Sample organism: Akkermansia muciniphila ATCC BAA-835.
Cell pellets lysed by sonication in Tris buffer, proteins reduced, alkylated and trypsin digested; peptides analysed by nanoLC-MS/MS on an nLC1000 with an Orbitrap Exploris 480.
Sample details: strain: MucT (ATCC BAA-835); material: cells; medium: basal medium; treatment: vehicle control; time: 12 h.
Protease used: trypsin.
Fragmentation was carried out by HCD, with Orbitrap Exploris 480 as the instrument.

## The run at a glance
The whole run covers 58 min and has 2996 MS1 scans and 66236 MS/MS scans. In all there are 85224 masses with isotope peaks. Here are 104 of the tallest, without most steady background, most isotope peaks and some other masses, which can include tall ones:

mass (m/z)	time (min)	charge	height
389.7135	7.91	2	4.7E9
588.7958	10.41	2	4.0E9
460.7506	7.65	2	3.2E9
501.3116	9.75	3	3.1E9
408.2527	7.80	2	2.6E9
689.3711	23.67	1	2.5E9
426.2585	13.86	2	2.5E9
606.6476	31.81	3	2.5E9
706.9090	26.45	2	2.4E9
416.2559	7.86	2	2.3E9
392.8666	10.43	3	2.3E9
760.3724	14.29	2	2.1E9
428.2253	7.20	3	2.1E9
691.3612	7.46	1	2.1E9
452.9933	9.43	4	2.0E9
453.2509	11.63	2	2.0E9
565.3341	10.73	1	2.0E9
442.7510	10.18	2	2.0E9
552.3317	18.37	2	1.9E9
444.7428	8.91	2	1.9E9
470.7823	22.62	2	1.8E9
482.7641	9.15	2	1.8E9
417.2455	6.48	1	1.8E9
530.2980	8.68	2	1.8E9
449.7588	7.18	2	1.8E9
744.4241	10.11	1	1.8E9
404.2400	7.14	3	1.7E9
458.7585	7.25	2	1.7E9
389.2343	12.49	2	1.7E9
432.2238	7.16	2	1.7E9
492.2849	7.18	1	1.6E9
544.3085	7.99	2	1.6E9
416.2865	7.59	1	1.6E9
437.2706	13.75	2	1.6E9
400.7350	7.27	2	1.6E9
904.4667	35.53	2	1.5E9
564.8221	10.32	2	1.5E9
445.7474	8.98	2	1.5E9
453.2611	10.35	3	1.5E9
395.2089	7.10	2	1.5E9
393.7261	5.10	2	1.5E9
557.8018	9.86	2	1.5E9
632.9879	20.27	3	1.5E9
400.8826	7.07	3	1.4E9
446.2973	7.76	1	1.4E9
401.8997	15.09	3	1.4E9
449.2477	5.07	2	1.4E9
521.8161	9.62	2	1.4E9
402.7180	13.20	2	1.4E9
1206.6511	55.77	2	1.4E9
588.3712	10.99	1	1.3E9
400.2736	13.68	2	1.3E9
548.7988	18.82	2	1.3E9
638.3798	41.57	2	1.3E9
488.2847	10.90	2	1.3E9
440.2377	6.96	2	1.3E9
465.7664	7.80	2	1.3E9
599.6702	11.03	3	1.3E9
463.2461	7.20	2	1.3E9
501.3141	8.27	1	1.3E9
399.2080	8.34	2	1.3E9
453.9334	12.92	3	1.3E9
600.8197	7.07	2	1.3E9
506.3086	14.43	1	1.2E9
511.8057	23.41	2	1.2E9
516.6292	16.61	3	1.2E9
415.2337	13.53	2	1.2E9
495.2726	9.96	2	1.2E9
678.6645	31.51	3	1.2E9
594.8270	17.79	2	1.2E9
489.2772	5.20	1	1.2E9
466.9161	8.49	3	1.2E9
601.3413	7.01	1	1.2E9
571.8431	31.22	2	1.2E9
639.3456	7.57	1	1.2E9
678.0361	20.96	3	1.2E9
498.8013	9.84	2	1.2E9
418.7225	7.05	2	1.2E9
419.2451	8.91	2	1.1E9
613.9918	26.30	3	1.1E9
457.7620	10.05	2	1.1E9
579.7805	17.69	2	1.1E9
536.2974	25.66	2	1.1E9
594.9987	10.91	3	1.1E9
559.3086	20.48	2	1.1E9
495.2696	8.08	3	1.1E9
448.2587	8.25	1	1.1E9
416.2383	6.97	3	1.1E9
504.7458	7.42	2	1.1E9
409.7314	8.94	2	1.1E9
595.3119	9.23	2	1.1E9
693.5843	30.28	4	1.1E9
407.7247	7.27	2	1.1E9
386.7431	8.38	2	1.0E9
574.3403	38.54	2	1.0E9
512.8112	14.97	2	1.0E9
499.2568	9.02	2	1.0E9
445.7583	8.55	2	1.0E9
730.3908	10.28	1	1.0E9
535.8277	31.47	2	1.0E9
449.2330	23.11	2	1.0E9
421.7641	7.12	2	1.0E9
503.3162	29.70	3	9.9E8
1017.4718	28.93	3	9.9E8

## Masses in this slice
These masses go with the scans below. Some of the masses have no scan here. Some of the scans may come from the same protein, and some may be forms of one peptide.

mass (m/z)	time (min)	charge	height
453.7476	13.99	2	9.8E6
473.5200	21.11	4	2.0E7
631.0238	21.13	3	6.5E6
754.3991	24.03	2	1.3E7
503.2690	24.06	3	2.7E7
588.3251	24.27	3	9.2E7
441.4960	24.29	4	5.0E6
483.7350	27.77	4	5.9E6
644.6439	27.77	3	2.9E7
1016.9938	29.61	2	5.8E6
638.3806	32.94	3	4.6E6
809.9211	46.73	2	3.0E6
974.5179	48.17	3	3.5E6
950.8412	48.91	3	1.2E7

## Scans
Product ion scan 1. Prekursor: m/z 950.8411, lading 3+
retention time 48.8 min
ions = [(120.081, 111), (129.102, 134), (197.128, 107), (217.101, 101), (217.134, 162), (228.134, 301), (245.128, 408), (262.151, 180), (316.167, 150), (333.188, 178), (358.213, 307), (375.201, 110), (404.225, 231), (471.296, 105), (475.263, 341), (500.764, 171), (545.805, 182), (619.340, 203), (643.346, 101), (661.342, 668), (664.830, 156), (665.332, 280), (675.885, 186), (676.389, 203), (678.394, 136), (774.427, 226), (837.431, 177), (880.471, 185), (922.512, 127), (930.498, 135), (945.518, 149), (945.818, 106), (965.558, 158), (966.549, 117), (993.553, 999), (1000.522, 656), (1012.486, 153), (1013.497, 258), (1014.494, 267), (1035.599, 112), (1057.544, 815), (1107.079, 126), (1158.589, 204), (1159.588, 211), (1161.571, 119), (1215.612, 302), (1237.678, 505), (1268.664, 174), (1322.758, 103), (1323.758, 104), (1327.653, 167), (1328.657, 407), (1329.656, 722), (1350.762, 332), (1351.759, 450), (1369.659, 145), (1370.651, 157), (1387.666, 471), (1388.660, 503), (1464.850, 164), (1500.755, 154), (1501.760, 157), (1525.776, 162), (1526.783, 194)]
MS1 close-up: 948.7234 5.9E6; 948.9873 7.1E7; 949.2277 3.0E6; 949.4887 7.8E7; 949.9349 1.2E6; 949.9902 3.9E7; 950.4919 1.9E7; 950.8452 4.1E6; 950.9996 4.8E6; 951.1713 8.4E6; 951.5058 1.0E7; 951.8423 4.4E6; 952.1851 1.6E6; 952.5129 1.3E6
Marked peaks: 120.08 immonium F; 197.13 int(VP); 217.10 b2; 217.13 int(PF-28); 245.13 int(PF); 262.15 y2; 316.17 b3; 333.19 y3; 358.21 int(IPF); 404.23 y4; 471.30 int(IPFI); 475.26 y5; 500.76 y9(2+); 545.81 b10(2+); 619.34 b11(2+); 643.35 int(PFIIGD); 661.34 y6; 675.89 b12(2+); 676.39 b12(2+) iso1; 678.39 int(PDRPVI); 774.43 y7; 880.47 b8; 965.56 a9; 993.55 b9; 1000.52 y9; 1057.54 y10; 1158.59 y11; 1159.59 y11 iso1; 1215.61 y12; 1237.68 b11; 1350.76 b12; 1351.76 b12 iso1; 1369.66 y14-18; 1370.65 y14-18 iso1; 1387.67 y14; 1388.66 y14 iso1; 1500.76 y15; 1501.76 y15 iso1
Likeliest peptide: LCVPDRPVIPFIIGDGTGPEIWAAASR
Estimated confidence: 99%
Source protein: Isocitrate dehydrogenase [NADP] (Amuc_1880, B2UN83)

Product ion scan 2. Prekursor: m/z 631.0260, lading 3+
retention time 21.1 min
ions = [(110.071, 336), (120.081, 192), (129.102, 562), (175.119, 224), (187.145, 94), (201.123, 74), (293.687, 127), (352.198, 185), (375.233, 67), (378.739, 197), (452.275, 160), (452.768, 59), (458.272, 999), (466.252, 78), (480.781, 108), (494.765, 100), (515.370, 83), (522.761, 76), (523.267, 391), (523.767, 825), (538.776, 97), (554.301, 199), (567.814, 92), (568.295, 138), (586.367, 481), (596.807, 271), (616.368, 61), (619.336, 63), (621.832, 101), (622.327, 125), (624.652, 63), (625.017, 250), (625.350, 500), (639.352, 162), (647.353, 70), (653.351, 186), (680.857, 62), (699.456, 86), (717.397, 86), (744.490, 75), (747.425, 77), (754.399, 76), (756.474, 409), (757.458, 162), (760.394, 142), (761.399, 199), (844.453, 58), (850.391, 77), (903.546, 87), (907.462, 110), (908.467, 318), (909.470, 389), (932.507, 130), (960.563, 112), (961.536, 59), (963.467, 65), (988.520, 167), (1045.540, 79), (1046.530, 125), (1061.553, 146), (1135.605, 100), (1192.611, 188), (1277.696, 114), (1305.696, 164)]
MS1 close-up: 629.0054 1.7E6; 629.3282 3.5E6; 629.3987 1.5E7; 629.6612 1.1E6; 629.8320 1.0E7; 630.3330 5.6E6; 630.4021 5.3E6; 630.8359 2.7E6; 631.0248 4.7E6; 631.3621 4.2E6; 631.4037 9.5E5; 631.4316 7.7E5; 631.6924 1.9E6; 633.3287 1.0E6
Marked peaks: 120.08 immonium F; 175.12 y1; 293.69 y5(2+); 378.74 y7(2+); 452.28 y8(2+); 458.27 y4; 466.25 b8(2+); 480.78 y9(2+); 494.77 b9(2+); 567.81 y11(2+); 568.30 b10(2+); 586.37 y5; 596.81 b11(2+); 625.02 p-18(3+); 625.35 p-17(3+); 653.35 b12(2+); 699.46 y6; 717.40 b13(2+); 754.40 y14(2+); 756.47 y7; 903.55 y8; 960.56 y9; 988.52 b9; 1192.61 b11; 1277.70 a12; 1305.70 b12
Likeliest peptide: KVRFPESSGFGIKPVSR
Estimated confidence: 99%
Source protein: Isocitrate dehydrogenase [NADP] (Amuc_1880, B2UN83)

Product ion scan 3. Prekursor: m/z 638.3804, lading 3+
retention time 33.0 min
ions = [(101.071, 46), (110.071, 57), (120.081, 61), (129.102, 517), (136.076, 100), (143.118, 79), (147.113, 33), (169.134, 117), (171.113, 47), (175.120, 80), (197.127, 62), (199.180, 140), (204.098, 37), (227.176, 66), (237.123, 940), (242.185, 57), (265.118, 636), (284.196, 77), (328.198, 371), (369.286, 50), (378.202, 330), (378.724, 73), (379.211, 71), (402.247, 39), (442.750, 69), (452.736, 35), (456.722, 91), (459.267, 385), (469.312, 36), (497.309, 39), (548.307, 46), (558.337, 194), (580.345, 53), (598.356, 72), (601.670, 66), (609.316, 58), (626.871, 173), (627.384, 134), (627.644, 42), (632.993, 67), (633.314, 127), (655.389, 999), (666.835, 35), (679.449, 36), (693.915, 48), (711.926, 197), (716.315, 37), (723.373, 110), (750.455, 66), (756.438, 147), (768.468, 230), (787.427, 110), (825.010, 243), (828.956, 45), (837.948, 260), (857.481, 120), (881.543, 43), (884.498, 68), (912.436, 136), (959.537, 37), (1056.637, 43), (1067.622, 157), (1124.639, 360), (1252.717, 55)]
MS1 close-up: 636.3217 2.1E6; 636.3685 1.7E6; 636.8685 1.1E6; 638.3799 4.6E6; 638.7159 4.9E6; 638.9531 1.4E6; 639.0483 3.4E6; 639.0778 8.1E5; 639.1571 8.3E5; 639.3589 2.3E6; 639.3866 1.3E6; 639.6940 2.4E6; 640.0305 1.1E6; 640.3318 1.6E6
Marked peaks: 136.08 immonium Y; 143.12 int(IG-28); 169.13 int(PV-28); 171.11 int(IG); 175.12 y1; 197.13 int(PV); 199.18 int(LI-28); 227.18 int(LI); 237.12 a2; 242.19 int(IK); 265.12 b2; 284.20 int(LIG); 328.20 y7(2+); 378.20 b3; 378.72 y8(2+); 402.25 y4; 459.27 y5; 548.31 b5; 558.34 y6; 626.87 y13(2+); 655.39 y7; 711.93 y15(2+); 756.44 y8; 768.47 y16(2+); 825.01 y17(2+); 857.48 y9; 1056.64 b10; 1067.62 y11; 1124.64 y12
Likeliest peptide: TYLIGIKGPLTTPVGGGIR
Estimated confidence: 99%
Source protein: Isocitrate dehydrogenase [NADP] (Amuc_1880, B2UN83)

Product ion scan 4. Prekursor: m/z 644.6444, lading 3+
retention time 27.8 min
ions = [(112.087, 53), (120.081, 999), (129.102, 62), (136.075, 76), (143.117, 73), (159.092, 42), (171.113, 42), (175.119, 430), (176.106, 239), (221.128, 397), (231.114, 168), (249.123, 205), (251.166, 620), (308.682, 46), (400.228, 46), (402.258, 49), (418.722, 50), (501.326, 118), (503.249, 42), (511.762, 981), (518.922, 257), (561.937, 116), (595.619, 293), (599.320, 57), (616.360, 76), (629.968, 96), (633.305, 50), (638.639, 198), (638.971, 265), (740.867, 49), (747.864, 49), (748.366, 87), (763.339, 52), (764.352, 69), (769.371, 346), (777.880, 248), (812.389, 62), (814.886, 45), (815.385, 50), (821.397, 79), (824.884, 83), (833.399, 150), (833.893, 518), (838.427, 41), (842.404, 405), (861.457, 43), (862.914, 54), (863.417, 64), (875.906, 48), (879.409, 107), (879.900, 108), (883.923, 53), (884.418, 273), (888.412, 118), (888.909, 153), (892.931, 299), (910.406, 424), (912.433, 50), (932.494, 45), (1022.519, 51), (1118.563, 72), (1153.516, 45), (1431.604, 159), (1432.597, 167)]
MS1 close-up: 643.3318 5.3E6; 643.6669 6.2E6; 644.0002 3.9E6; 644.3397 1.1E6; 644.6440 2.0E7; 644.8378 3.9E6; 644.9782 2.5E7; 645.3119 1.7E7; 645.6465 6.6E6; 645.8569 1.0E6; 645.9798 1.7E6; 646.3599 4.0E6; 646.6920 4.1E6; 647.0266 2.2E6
Marked peaks: 112.09 immonium R-17; 120.08 immonium F; 136.08 immonium Y; 143.12 int(VA-28); 159.09 immonium W; 171.11 int(VA); 175.12 y1; 221.13 a2; 231.11 b2-18; 249.12 b2; 251.17 y4(2+); 308.68 y5(2+); 402.26 y3; 418.72 y7(2+); 501.33 y4; 503.25 y8-17(2+); 511.76 y8(2+); 518.92 y13(3+); 561.94 y14(3+); 595.62 y15(3+); 599.32 y5-17; 616.36 y5; 638.64 p-18(3+); 638.97 p-17(3+); 740.87 y12-17(2+); 769.37 y13-17(2+); 777.88 y13(2+); 833.40 y14-18(2+); 833.89 y14-17(2+); 842.40 y14(2+); 879.41 b15(2+); 883.92 y15-18(2+); 884.42 y15-17(2+); 892.93 y15(2+); 910.41 b8; 1022.52 y8; 1153.52 b10; 1431.60 b12; 1432.60 b12 iso1
Likeliest peptide: FTEGGFRDWGYDVARR
Estimated confidence: 99%
Source protein: Isocitrate dehydrogenase [NADP] (Amuc_1880, B2UN83)

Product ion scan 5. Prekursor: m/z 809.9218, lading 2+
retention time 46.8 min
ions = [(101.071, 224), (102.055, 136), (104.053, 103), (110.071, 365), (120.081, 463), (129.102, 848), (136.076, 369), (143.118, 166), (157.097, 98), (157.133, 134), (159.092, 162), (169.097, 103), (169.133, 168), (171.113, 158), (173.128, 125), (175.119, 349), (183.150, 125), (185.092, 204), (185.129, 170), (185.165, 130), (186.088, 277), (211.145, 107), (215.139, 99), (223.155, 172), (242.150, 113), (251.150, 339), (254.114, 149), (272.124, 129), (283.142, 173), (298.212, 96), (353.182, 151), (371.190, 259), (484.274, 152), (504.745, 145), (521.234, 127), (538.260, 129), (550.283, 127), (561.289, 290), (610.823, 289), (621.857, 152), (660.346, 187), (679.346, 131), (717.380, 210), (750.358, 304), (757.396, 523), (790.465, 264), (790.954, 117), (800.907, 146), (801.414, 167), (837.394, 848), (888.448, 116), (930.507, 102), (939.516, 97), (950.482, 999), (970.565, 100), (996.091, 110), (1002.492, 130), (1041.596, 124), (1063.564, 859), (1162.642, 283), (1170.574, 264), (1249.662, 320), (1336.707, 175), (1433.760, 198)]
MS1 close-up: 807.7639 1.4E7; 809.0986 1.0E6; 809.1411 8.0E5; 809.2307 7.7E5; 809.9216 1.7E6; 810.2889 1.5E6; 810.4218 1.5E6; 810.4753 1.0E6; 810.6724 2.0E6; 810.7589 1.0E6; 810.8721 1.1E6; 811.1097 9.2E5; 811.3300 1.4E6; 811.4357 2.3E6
Marked peaks: 102.06 immonium E; 104.05 immonium M; 175.12 y1; 186.09 b2; 254.11 int(PSS-18); 272.12 int(PSS); 283.14 b3; 371.19 int(PSSV); 484.27 int(PSSVI); 538.26 b6-18; 550.28 y4; 660.35 y12-17(2+); 717.38 y13(2+); 750.36 y6; 800.91 p-18(2+); 801.41 p-17(2+); 837.39 y7; 950.48 y8; 1063.56 y9; 1162.64 y10; 1249.66 y11; 1336.71 y12; 1433.76 y13
Likeliest peptide: ANPSSVILSAEMMLR
Estimated confidence: 99%
Source protein: Isocitrate dehydrogenase [NADP] (Amuc_1880, B2UN83)
Further peaks fit a co-eluting peptide: ALLVGLTEQFGEPANMPEWVAR/3 at m/z 810.09, with 185.13 b2; 298.21 b3; 757.40 y6; 1002.49 y8; 1170.57 y10

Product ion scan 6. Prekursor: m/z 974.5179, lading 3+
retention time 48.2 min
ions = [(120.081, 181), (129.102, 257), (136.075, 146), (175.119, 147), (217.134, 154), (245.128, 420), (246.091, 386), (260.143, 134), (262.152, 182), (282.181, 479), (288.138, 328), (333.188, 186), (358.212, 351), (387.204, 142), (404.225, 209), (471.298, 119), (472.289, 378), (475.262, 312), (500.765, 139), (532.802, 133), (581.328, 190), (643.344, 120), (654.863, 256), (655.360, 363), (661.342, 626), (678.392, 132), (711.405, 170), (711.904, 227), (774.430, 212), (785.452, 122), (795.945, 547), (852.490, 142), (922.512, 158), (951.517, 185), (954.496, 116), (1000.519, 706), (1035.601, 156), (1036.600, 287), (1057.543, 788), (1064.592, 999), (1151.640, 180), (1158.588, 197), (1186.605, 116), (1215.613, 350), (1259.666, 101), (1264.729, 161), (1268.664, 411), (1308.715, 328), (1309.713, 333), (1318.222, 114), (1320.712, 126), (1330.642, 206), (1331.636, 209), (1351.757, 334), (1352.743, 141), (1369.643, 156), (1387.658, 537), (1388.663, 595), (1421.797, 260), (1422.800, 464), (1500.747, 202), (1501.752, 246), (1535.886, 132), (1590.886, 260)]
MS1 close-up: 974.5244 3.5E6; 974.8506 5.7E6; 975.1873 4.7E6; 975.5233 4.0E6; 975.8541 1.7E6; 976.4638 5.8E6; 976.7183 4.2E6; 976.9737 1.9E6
Relative to scan 1, this peptide measures about 71.03 Da heavier. Recurring here: scan 1's y7, y9, y9(2+), y10, y11, y12, y14 and y15. Shifted by that mass, divided by the ion's charge: that scan's b2 to 288.14, b3 to 387.20, b8 to 951.52, b9 to 1064.59, b10(2+) to 581.33.
Marked peaks: 120.08 immonium F; 175.12 y1; 245.13 y2-17; 260.14 a2; 262.15 y2; 288.14 b2; 333.19 y3; 358.21 int(IPF); 387.20 b3; 404.23 y4; 471.30 int(IPFI); 475.26 y5; 500.77 y9(2+); 532.80 b9(2+); 581.33 b10(2+); 643.34 int(PFIIGD); 654.86 b11(2+); 655.36 b11(2+) iso1; 661.34 y6; 678.39 int(PDRPVI); 711.41 b12(2+); 711.90 b12(2+) iso1; 774.43 y7; 951.52 b8; 1000.52 y9; 1036.60 a9; 1057.54 y10; 1064.59 b9; 1158.59 y11; 1215.61 y12; 1259.67 b23(2+); 1308.72 b11; 1309.71 b11 iso1; 1330.64 y13; 1331.64 y13 iso1; 1369.64 y14-18; 1387.66 y14; 1388.66 y14 iso1; 1421.80 b12; 1500.75 y15; 1501.75 y15 iso1
Likeliest peptide: LC[Propionamide]VPDRPVIPFIIGDGTGPEIWAAASR
Estimated confidence: 75%
Other contenders: anything else (prob. 25%)
Source protein: Isocitrate dehydrogenase [NADP] (Amuc_1880, B2UN83), if the peptide is right

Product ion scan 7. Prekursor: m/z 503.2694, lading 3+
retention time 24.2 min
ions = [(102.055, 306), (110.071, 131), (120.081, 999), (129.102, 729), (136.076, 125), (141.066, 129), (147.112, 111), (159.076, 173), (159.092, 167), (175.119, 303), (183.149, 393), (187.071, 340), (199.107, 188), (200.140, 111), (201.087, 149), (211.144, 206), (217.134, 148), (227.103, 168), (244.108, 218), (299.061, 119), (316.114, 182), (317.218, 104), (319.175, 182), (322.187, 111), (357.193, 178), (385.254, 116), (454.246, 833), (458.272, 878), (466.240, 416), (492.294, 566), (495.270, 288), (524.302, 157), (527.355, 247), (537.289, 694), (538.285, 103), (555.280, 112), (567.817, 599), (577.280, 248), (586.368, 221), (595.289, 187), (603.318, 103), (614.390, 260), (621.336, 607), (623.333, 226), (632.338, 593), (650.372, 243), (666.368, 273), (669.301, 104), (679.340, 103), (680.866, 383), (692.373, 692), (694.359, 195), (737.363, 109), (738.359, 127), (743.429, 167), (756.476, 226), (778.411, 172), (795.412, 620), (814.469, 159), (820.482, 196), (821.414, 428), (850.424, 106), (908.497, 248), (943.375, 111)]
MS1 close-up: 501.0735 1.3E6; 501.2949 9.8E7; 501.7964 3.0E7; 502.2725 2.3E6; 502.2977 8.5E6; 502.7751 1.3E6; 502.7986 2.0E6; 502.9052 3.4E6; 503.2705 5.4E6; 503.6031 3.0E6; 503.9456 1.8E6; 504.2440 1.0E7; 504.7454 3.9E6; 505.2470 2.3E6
Compared with scan 2, this peptide measures about 383.27 Da lighter. Shared peaks include scan 2's y1, y4, y5, y7 and y11(2+).
Marked peaks: 102.06 immonium E; 120.08 immonium F; 175.12 y1; 217.13 a2; 454.25 y13(3+); 458.27 y4; 524.30 y10(2+); 567.82 y11(2+); 586.37 y5; 623.33 y12-18(2+); 632.34 y12(2+); 680.87 y13(2+); 756.48 y7
Likeliest peptide: FPESSGFGIKPVSR
Estimated confidence: 99%
Source protein: Isocitrate dehydrogenase [NADP] (Amuc_1880, B2UN83)
Further peaks fit a co-eluting peptide: ADEAEGLFR/2 at m/z 504.24, with 187.07 b2; 316.11 b3; 322.19 y2; 492.29 y4; 621.34 y5; 692.37 y6; 821.41 y7

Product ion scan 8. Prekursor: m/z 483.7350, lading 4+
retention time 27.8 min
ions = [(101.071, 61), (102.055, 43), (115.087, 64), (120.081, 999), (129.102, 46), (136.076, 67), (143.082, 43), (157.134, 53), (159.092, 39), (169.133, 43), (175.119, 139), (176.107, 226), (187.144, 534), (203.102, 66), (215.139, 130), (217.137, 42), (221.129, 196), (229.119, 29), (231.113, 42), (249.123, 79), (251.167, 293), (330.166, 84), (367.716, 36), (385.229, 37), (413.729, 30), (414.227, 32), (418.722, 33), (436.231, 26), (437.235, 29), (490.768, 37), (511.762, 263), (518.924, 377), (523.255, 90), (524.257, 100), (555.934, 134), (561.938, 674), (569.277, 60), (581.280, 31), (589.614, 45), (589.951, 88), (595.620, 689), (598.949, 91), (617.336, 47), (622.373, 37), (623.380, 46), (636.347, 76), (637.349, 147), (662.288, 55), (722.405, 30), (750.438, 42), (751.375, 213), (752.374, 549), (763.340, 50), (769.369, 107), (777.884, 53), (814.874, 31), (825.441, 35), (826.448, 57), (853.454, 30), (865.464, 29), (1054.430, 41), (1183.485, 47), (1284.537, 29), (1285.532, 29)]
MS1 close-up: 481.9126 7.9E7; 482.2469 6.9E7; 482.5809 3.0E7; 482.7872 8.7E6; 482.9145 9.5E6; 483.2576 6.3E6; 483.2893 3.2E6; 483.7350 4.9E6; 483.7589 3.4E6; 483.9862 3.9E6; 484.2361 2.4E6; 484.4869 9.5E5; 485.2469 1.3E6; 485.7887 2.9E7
Same neutral mass as scan 4, in a different charge state and at about the same time. Recurring here: scan 4's y1, y4(2+), y7(2+), y8(2+), y13(2+), y13(3+), y14(3+) and y15(3+).
Marked peaks: 102.06 immonium E; 120.08 immonium F; 136.08 immonium Y; 159.09 immonium W; 175.12 y1; 221.13 a2; 231.11 b2-18; 249.12 b2; 251.17 y4(2+); 385.23 y3-17; 418.72 y7(2+); 511.76 y8(2+); 518.92 y13(3+); 561.94 y14(3+); 569.28 y9(2+); 595.62 y15(3+); 769.37 y13-17(2+); 777.88 y13(2+)
Likeliest peptide: FTEGGFRDWGYDVARR
Estimated confidence: 99%
Source protein: Isocitrate dehydrogenase [NADP] (Amuc_1880, B2UN83)

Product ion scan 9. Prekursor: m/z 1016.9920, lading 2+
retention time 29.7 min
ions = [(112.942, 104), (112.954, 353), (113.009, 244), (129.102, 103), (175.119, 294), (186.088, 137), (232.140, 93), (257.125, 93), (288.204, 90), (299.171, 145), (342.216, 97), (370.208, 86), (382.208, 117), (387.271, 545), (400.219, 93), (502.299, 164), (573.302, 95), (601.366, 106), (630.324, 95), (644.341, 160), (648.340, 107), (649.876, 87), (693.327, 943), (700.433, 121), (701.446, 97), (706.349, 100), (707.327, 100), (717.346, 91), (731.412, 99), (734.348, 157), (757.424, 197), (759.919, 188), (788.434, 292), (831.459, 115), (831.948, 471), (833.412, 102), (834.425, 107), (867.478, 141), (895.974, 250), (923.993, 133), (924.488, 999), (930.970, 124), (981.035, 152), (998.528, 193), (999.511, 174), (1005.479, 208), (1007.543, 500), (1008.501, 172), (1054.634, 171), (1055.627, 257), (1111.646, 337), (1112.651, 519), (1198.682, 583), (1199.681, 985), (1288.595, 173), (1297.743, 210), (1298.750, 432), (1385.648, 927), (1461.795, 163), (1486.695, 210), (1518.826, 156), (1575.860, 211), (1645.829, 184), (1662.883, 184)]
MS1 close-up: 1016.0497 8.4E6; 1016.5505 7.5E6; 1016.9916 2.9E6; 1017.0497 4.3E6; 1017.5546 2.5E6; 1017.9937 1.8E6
Marked peaks: 175.12 y1; 186.09 b2; 232.14 y2; 299.17 b3; 382.21 b4-18; 400.22 b4; 630.32 b6-18; 648.34 b6; 693.33 y14(2+); 1005.48 y10; 1288.60 y13; 1385.65 y14; 1486.70 y15
Likeliest peptide: ANLTFTPPADGAAVTMQN[Deamidated]GR
Estimated confidence: 75%
Other contenders: ANLTFTPPADGAAVTMQ[Deamidated]NGR (prob. 20%)
Same sequence; the site is what is uncertain.
Source protein: Isocitrate dehydrogenase [NADP] (Amuc_1880, B2UN83)

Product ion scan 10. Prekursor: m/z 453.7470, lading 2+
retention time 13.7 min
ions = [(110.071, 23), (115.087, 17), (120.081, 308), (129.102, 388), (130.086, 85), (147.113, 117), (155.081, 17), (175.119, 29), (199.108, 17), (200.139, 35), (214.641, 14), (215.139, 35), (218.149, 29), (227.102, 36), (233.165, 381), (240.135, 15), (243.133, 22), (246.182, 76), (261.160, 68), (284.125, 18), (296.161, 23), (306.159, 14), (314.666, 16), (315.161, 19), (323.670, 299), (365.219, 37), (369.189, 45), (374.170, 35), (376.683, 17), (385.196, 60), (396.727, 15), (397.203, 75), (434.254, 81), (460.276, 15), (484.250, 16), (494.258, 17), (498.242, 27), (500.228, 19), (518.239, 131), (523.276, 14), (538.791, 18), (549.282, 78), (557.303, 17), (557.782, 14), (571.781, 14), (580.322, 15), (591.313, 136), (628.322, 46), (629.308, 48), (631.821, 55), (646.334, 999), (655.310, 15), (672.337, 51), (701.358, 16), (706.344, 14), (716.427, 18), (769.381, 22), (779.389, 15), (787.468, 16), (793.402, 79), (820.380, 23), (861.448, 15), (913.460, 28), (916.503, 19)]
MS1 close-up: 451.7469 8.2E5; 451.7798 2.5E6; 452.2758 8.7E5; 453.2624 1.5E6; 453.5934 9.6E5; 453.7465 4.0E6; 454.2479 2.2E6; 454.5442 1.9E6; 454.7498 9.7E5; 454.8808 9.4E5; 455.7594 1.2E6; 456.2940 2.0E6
Marked peaks: 120.08 immonium F; 129.10 y1-18; 130.09 y1-17; 147.11 y1; 233.17 a2; 261.16 b2; 314.67 y5-18(2+); 315.16 y5-17(2+); 323.67 y5(2+); 369.19 int(PDR); 397.20 y6(2+); 434.25 y3; 500.23 int(PDRM); 549.28 y4; 628.32 y5-18; 629.31 y5-17; 646.33 y5; 793.40 y6
Likeliest peptide: IFPDRMK
Estimated confidence: 98%
Source protein: Isocitrate dehydrogenase [NADP] (Amuc_1880, B2UN83)
Further peaks fit a co-eluting peptide: AKLEEAGAKVDVK/3 at m/z 453.26, with 200.14 b2; 246.18 y2; 460.28 y4; 716.43 y7; 787.47 y8; 916.50 y9

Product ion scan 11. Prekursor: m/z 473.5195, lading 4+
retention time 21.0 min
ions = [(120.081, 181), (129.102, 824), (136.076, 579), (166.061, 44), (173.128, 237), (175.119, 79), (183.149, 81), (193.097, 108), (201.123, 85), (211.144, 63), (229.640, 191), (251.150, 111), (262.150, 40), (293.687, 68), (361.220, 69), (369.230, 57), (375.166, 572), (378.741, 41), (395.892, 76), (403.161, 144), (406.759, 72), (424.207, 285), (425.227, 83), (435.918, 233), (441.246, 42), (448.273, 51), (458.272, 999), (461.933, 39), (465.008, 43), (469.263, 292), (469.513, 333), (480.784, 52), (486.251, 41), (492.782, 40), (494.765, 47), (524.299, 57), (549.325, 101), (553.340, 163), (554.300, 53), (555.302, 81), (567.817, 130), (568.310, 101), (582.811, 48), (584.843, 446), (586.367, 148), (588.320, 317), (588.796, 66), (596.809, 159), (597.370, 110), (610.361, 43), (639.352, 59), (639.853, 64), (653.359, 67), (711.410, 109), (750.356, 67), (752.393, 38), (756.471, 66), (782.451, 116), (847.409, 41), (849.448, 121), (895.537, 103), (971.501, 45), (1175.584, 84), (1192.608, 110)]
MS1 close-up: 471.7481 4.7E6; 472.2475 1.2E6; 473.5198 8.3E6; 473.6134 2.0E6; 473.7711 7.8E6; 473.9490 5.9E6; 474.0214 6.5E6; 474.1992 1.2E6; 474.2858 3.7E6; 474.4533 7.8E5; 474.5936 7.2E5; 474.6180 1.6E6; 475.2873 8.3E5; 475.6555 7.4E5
The same neutral mass as scan 2, in a different charge state and at about the same time. The peaks in common include that scan's y1, y4, y5, y5(2+), y7, y7(2+), y9(2+) and y11(2+).
Marked peaks: 120.08 immonium F; 175.12 y1; 211.14 b2-17; 229.64 y4(2+); 262.15 y2; 293.69 y5(2+); 361.22 y3; 378.74 y7(2+); 441.25 y4-17; 458.27 y4; 469.26 p-17(4+); 469.51 p-17(4+) iso1; 480.78 y9(2+); 486.25 b9-17(2+); 494.77 b9(2+); 524.30 y10(2+); 555.30 y15(3+); 567.82 y11(2+); 586.37 y5; 588.32 y16(3+); 596.81 b11(2+); 756.47 y7; 971.50 b9-17; 1175.58 b11-17; 1192.61 b11
Likeliest peptide: KVRFPESSGFGIKPVSR
Estimated confidence: 99%
Source protein: Isocitrate dehydrogenase [NADP] (Amuc_1880, B2UN83)
Further peaks fit a co-eluting peptide: SLNPLLANPPKGAK/3 at m/z 473.95, with 201.12 b2; 597.37 y6; 711.41 y7; 782.45 y8; 895.54 y9

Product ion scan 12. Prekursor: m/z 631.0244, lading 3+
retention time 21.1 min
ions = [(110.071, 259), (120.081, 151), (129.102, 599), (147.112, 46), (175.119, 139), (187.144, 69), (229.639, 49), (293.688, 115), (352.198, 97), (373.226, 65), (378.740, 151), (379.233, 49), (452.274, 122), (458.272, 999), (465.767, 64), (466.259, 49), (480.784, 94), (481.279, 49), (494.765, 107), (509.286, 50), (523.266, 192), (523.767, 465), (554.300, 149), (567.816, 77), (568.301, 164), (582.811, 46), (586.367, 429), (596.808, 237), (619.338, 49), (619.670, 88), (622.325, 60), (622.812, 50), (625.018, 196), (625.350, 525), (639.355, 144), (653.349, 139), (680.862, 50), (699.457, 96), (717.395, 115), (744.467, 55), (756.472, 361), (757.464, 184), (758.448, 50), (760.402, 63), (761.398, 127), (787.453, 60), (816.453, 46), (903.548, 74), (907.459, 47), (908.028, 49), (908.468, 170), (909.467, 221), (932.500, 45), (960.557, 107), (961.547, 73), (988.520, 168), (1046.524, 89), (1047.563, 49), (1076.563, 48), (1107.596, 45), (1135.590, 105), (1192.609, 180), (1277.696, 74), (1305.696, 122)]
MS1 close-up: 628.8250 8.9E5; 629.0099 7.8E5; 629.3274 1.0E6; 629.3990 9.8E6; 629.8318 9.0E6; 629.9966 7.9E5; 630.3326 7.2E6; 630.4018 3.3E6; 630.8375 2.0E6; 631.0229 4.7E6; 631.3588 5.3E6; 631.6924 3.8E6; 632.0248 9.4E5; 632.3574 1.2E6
The same neutral mass as scan 11, in a different charge state and at about the same time. The peaks in common include scan 11's y4, y4(2+), y5, y5(2+), y7, y7(2+), y9(2+) and y11(2+).
Marked peaks: 120.08 immonium F; 175.12 y1; 229.64 y4(2+); 293.69 y5(2+); 378.74 y7(2+); 452.27 y8(2+); 458.27 y4; 466.26 b8(2+); 480.78 y9(2+); 494.77 b9(2+); 567.82 y11(2+); 568.30 b10(2+); 586.37 y5; 596.81 b11(2+); 625.02 p-18(3+); 625.35 p-17(3+); 653.35 b12(2+); 680.86 y13(2+); 699.46 y6; 717.40 b13(2+); 756.47 y7; 903.55 y8; 960.56 y9; 988.52 b9; 1107.60 a10; 1135.59 b10; 1192.61 b11; 1277.70 a12; 1305.70 b12
Likeliest peptide: KVRFPESSGFGIKPVSR
Estimated confidence: 99%
Source protein: Isocitrate dehydrogenase [NADP] (Amuc_1880, B2UN83)

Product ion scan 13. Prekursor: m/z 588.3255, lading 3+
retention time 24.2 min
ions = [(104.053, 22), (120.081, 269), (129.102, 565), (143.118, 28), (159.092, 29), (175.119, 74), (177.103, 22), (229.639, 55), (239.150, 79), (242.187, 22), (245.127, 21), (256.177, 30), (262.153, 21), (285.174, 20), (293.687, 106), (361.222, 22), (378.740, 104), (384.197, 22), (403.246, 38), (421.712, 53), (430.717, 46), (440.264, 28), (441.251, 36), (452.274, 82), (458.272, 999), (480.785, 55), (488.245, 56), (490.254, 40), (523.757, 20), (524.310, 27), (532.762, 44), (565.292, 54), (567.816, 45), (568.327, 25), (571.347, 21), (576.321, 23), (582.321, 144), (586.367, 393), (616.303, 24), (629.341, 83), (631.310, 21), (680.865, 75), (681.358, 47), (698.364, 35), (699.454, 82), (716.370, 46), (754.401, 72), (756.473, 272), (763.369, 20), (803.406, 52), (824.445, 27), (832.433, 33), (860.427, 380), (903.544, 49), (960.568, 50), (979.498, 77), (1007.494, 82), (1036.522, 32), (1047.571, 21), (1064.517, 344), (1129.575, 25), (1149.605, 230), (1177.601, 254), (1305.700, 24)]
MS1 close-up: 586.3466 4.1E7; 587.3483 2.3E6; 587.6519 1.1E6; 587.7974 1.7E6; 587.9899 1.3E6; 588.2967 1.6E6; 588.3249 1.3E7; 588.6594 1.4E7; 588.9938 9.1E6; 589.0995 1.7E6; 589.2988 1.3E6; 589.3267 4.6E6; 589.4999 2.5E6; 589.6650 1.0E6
Compared with scan 11, the neutral mass is about 128.09 Da lighter. The peaks in common include scan 11's y4, y4(2+), y5, y5(2+), y7, y7(2+), y9(2+) and y11(2+). Shifted by that mass, divided by the ion's charge: scan 11's b9(2+) to 430.72 (b8(2+) here), b11 to 1064.52 (b10 here), b11(2+) to 532.76 (b10(2+) here).
Marked peaks: 120.08 b2-17(2+); 175.12 y1; 229.64 y4(2+); 239.15 b2-17; 242.19 int(IK); 245.13 y2-17; 256.18 b2; 262.15 y2; 285.17 y5-17(2+); 293.69 y5(2+); 361.22 y3; 378.74 y7(2+); 403.25 b3; 421.71 b8-18(2+); 430.72 b8(2+); 440.26 y4-18; 441.25 y4-17; 452.27 y8(2+); 458.27 y4; 480.79 y9(2+); 523.76 b10-18(2+); 532.76 b10(2+); 567.82 y11(2+); 582.32 p-18(3+); 586.37 y5; 629.34 b5; 680.87 y13(2+); 698.36 b6-18; 699.45 y6; 716.37 b6; 754.40 y14(2+); 756.47 y7; 803.41 b7; 832.43 a8; 860.43 b8; 903.54 y8; 960.57 y9; 979.50 a9; 1007.49 b9; 1036.52 a10; 1064.52 b10; 1149.61 a11; 1177.60 b11; 1305.70 b12
Likeliest peptide: VRFPESSGFGIKPVSR
Estimated confidence: 99%
Source protein: Isocitrate dehydrogenase [NADP] (Amuc_1880, B2UN83)

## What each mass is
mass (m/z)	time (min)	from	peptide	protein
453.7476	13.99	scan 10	IFPDRMK	Isocitrate dehydrogenase [NADP] (B2UN83)
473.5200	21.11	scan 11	KVRFPESSGFGIKPVSR	Isocitrate dehydrogenase [NADP] (B2UN83)
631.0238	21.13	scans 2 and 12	KVRFPESSGFGIKPVSR	Isocitrate dehydrogenase [NADP] (B2UN83)
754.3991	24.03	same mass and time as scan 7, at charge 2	FPESSGFGIKPVSR	Isocitrate dehydrogenase [NADP] (B2UN83)
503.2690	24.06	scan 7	FPESSGFGIKPVSR	Isocitrate dehydrogenase [NADP] (B2UN83)
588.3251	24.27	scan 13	VRFPESSGFGIKPVSR	Isocitrate dehydrogenase [NADP] (B2UN83)
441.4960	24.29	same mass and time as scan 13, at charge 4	VRFPESSGFGIKPVSR	Isocitrate dehydrogenase [NADP] (B2UN83)
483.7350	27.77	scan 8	FTEGGFRDWGYDVARR	Isocitrate dehydrogenase [NADP] (B2UN83)
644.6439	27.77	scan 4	FTEGGFRDWGYDVARR	Isocitrate dehydrogenase [NADP] (B2UN83)
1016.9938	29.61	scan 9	ANLTFTPPADGAAVTMQN[Deamidated]GR (site uncertain)	Isocitrate dehydrogenase [NADP] (B2UN83)
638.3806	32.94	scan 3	TYLIGIKGPLTTPVGGGIR	Isocitrate dehydrogenase [NADP] (B2UN83)
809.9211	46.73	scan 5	ANPSSVILSAEMMLR	Isocitrate dehydrogenase [NADP] (B2UN83)
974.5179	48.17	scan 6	LC[Propionamide]VPDRPVIPFIIGDGTGPEIWAAASR (uncertain)	Isocitrate dehydrogenase [NADP] (B2UN83), if the peptide is right
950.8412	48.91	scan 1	LCVPDRPVIPFIIGDGTGPEIWAAASR	Isocitrate dehydrogenase [NADP] (B2UN83)

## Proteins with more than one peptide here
- Scans 1, 2, 3, 4, 5, 7, 8, 9, 10, 11, 12 and 13: 9 peptides of Isocitrate dehydrogenase [NADP] (Amuc_1880, B2UN83). These scans cover residues 2-48, 93-111, 181-204, 237-252 and 349-363 of its 415 residues. Scan 6 may belong here too.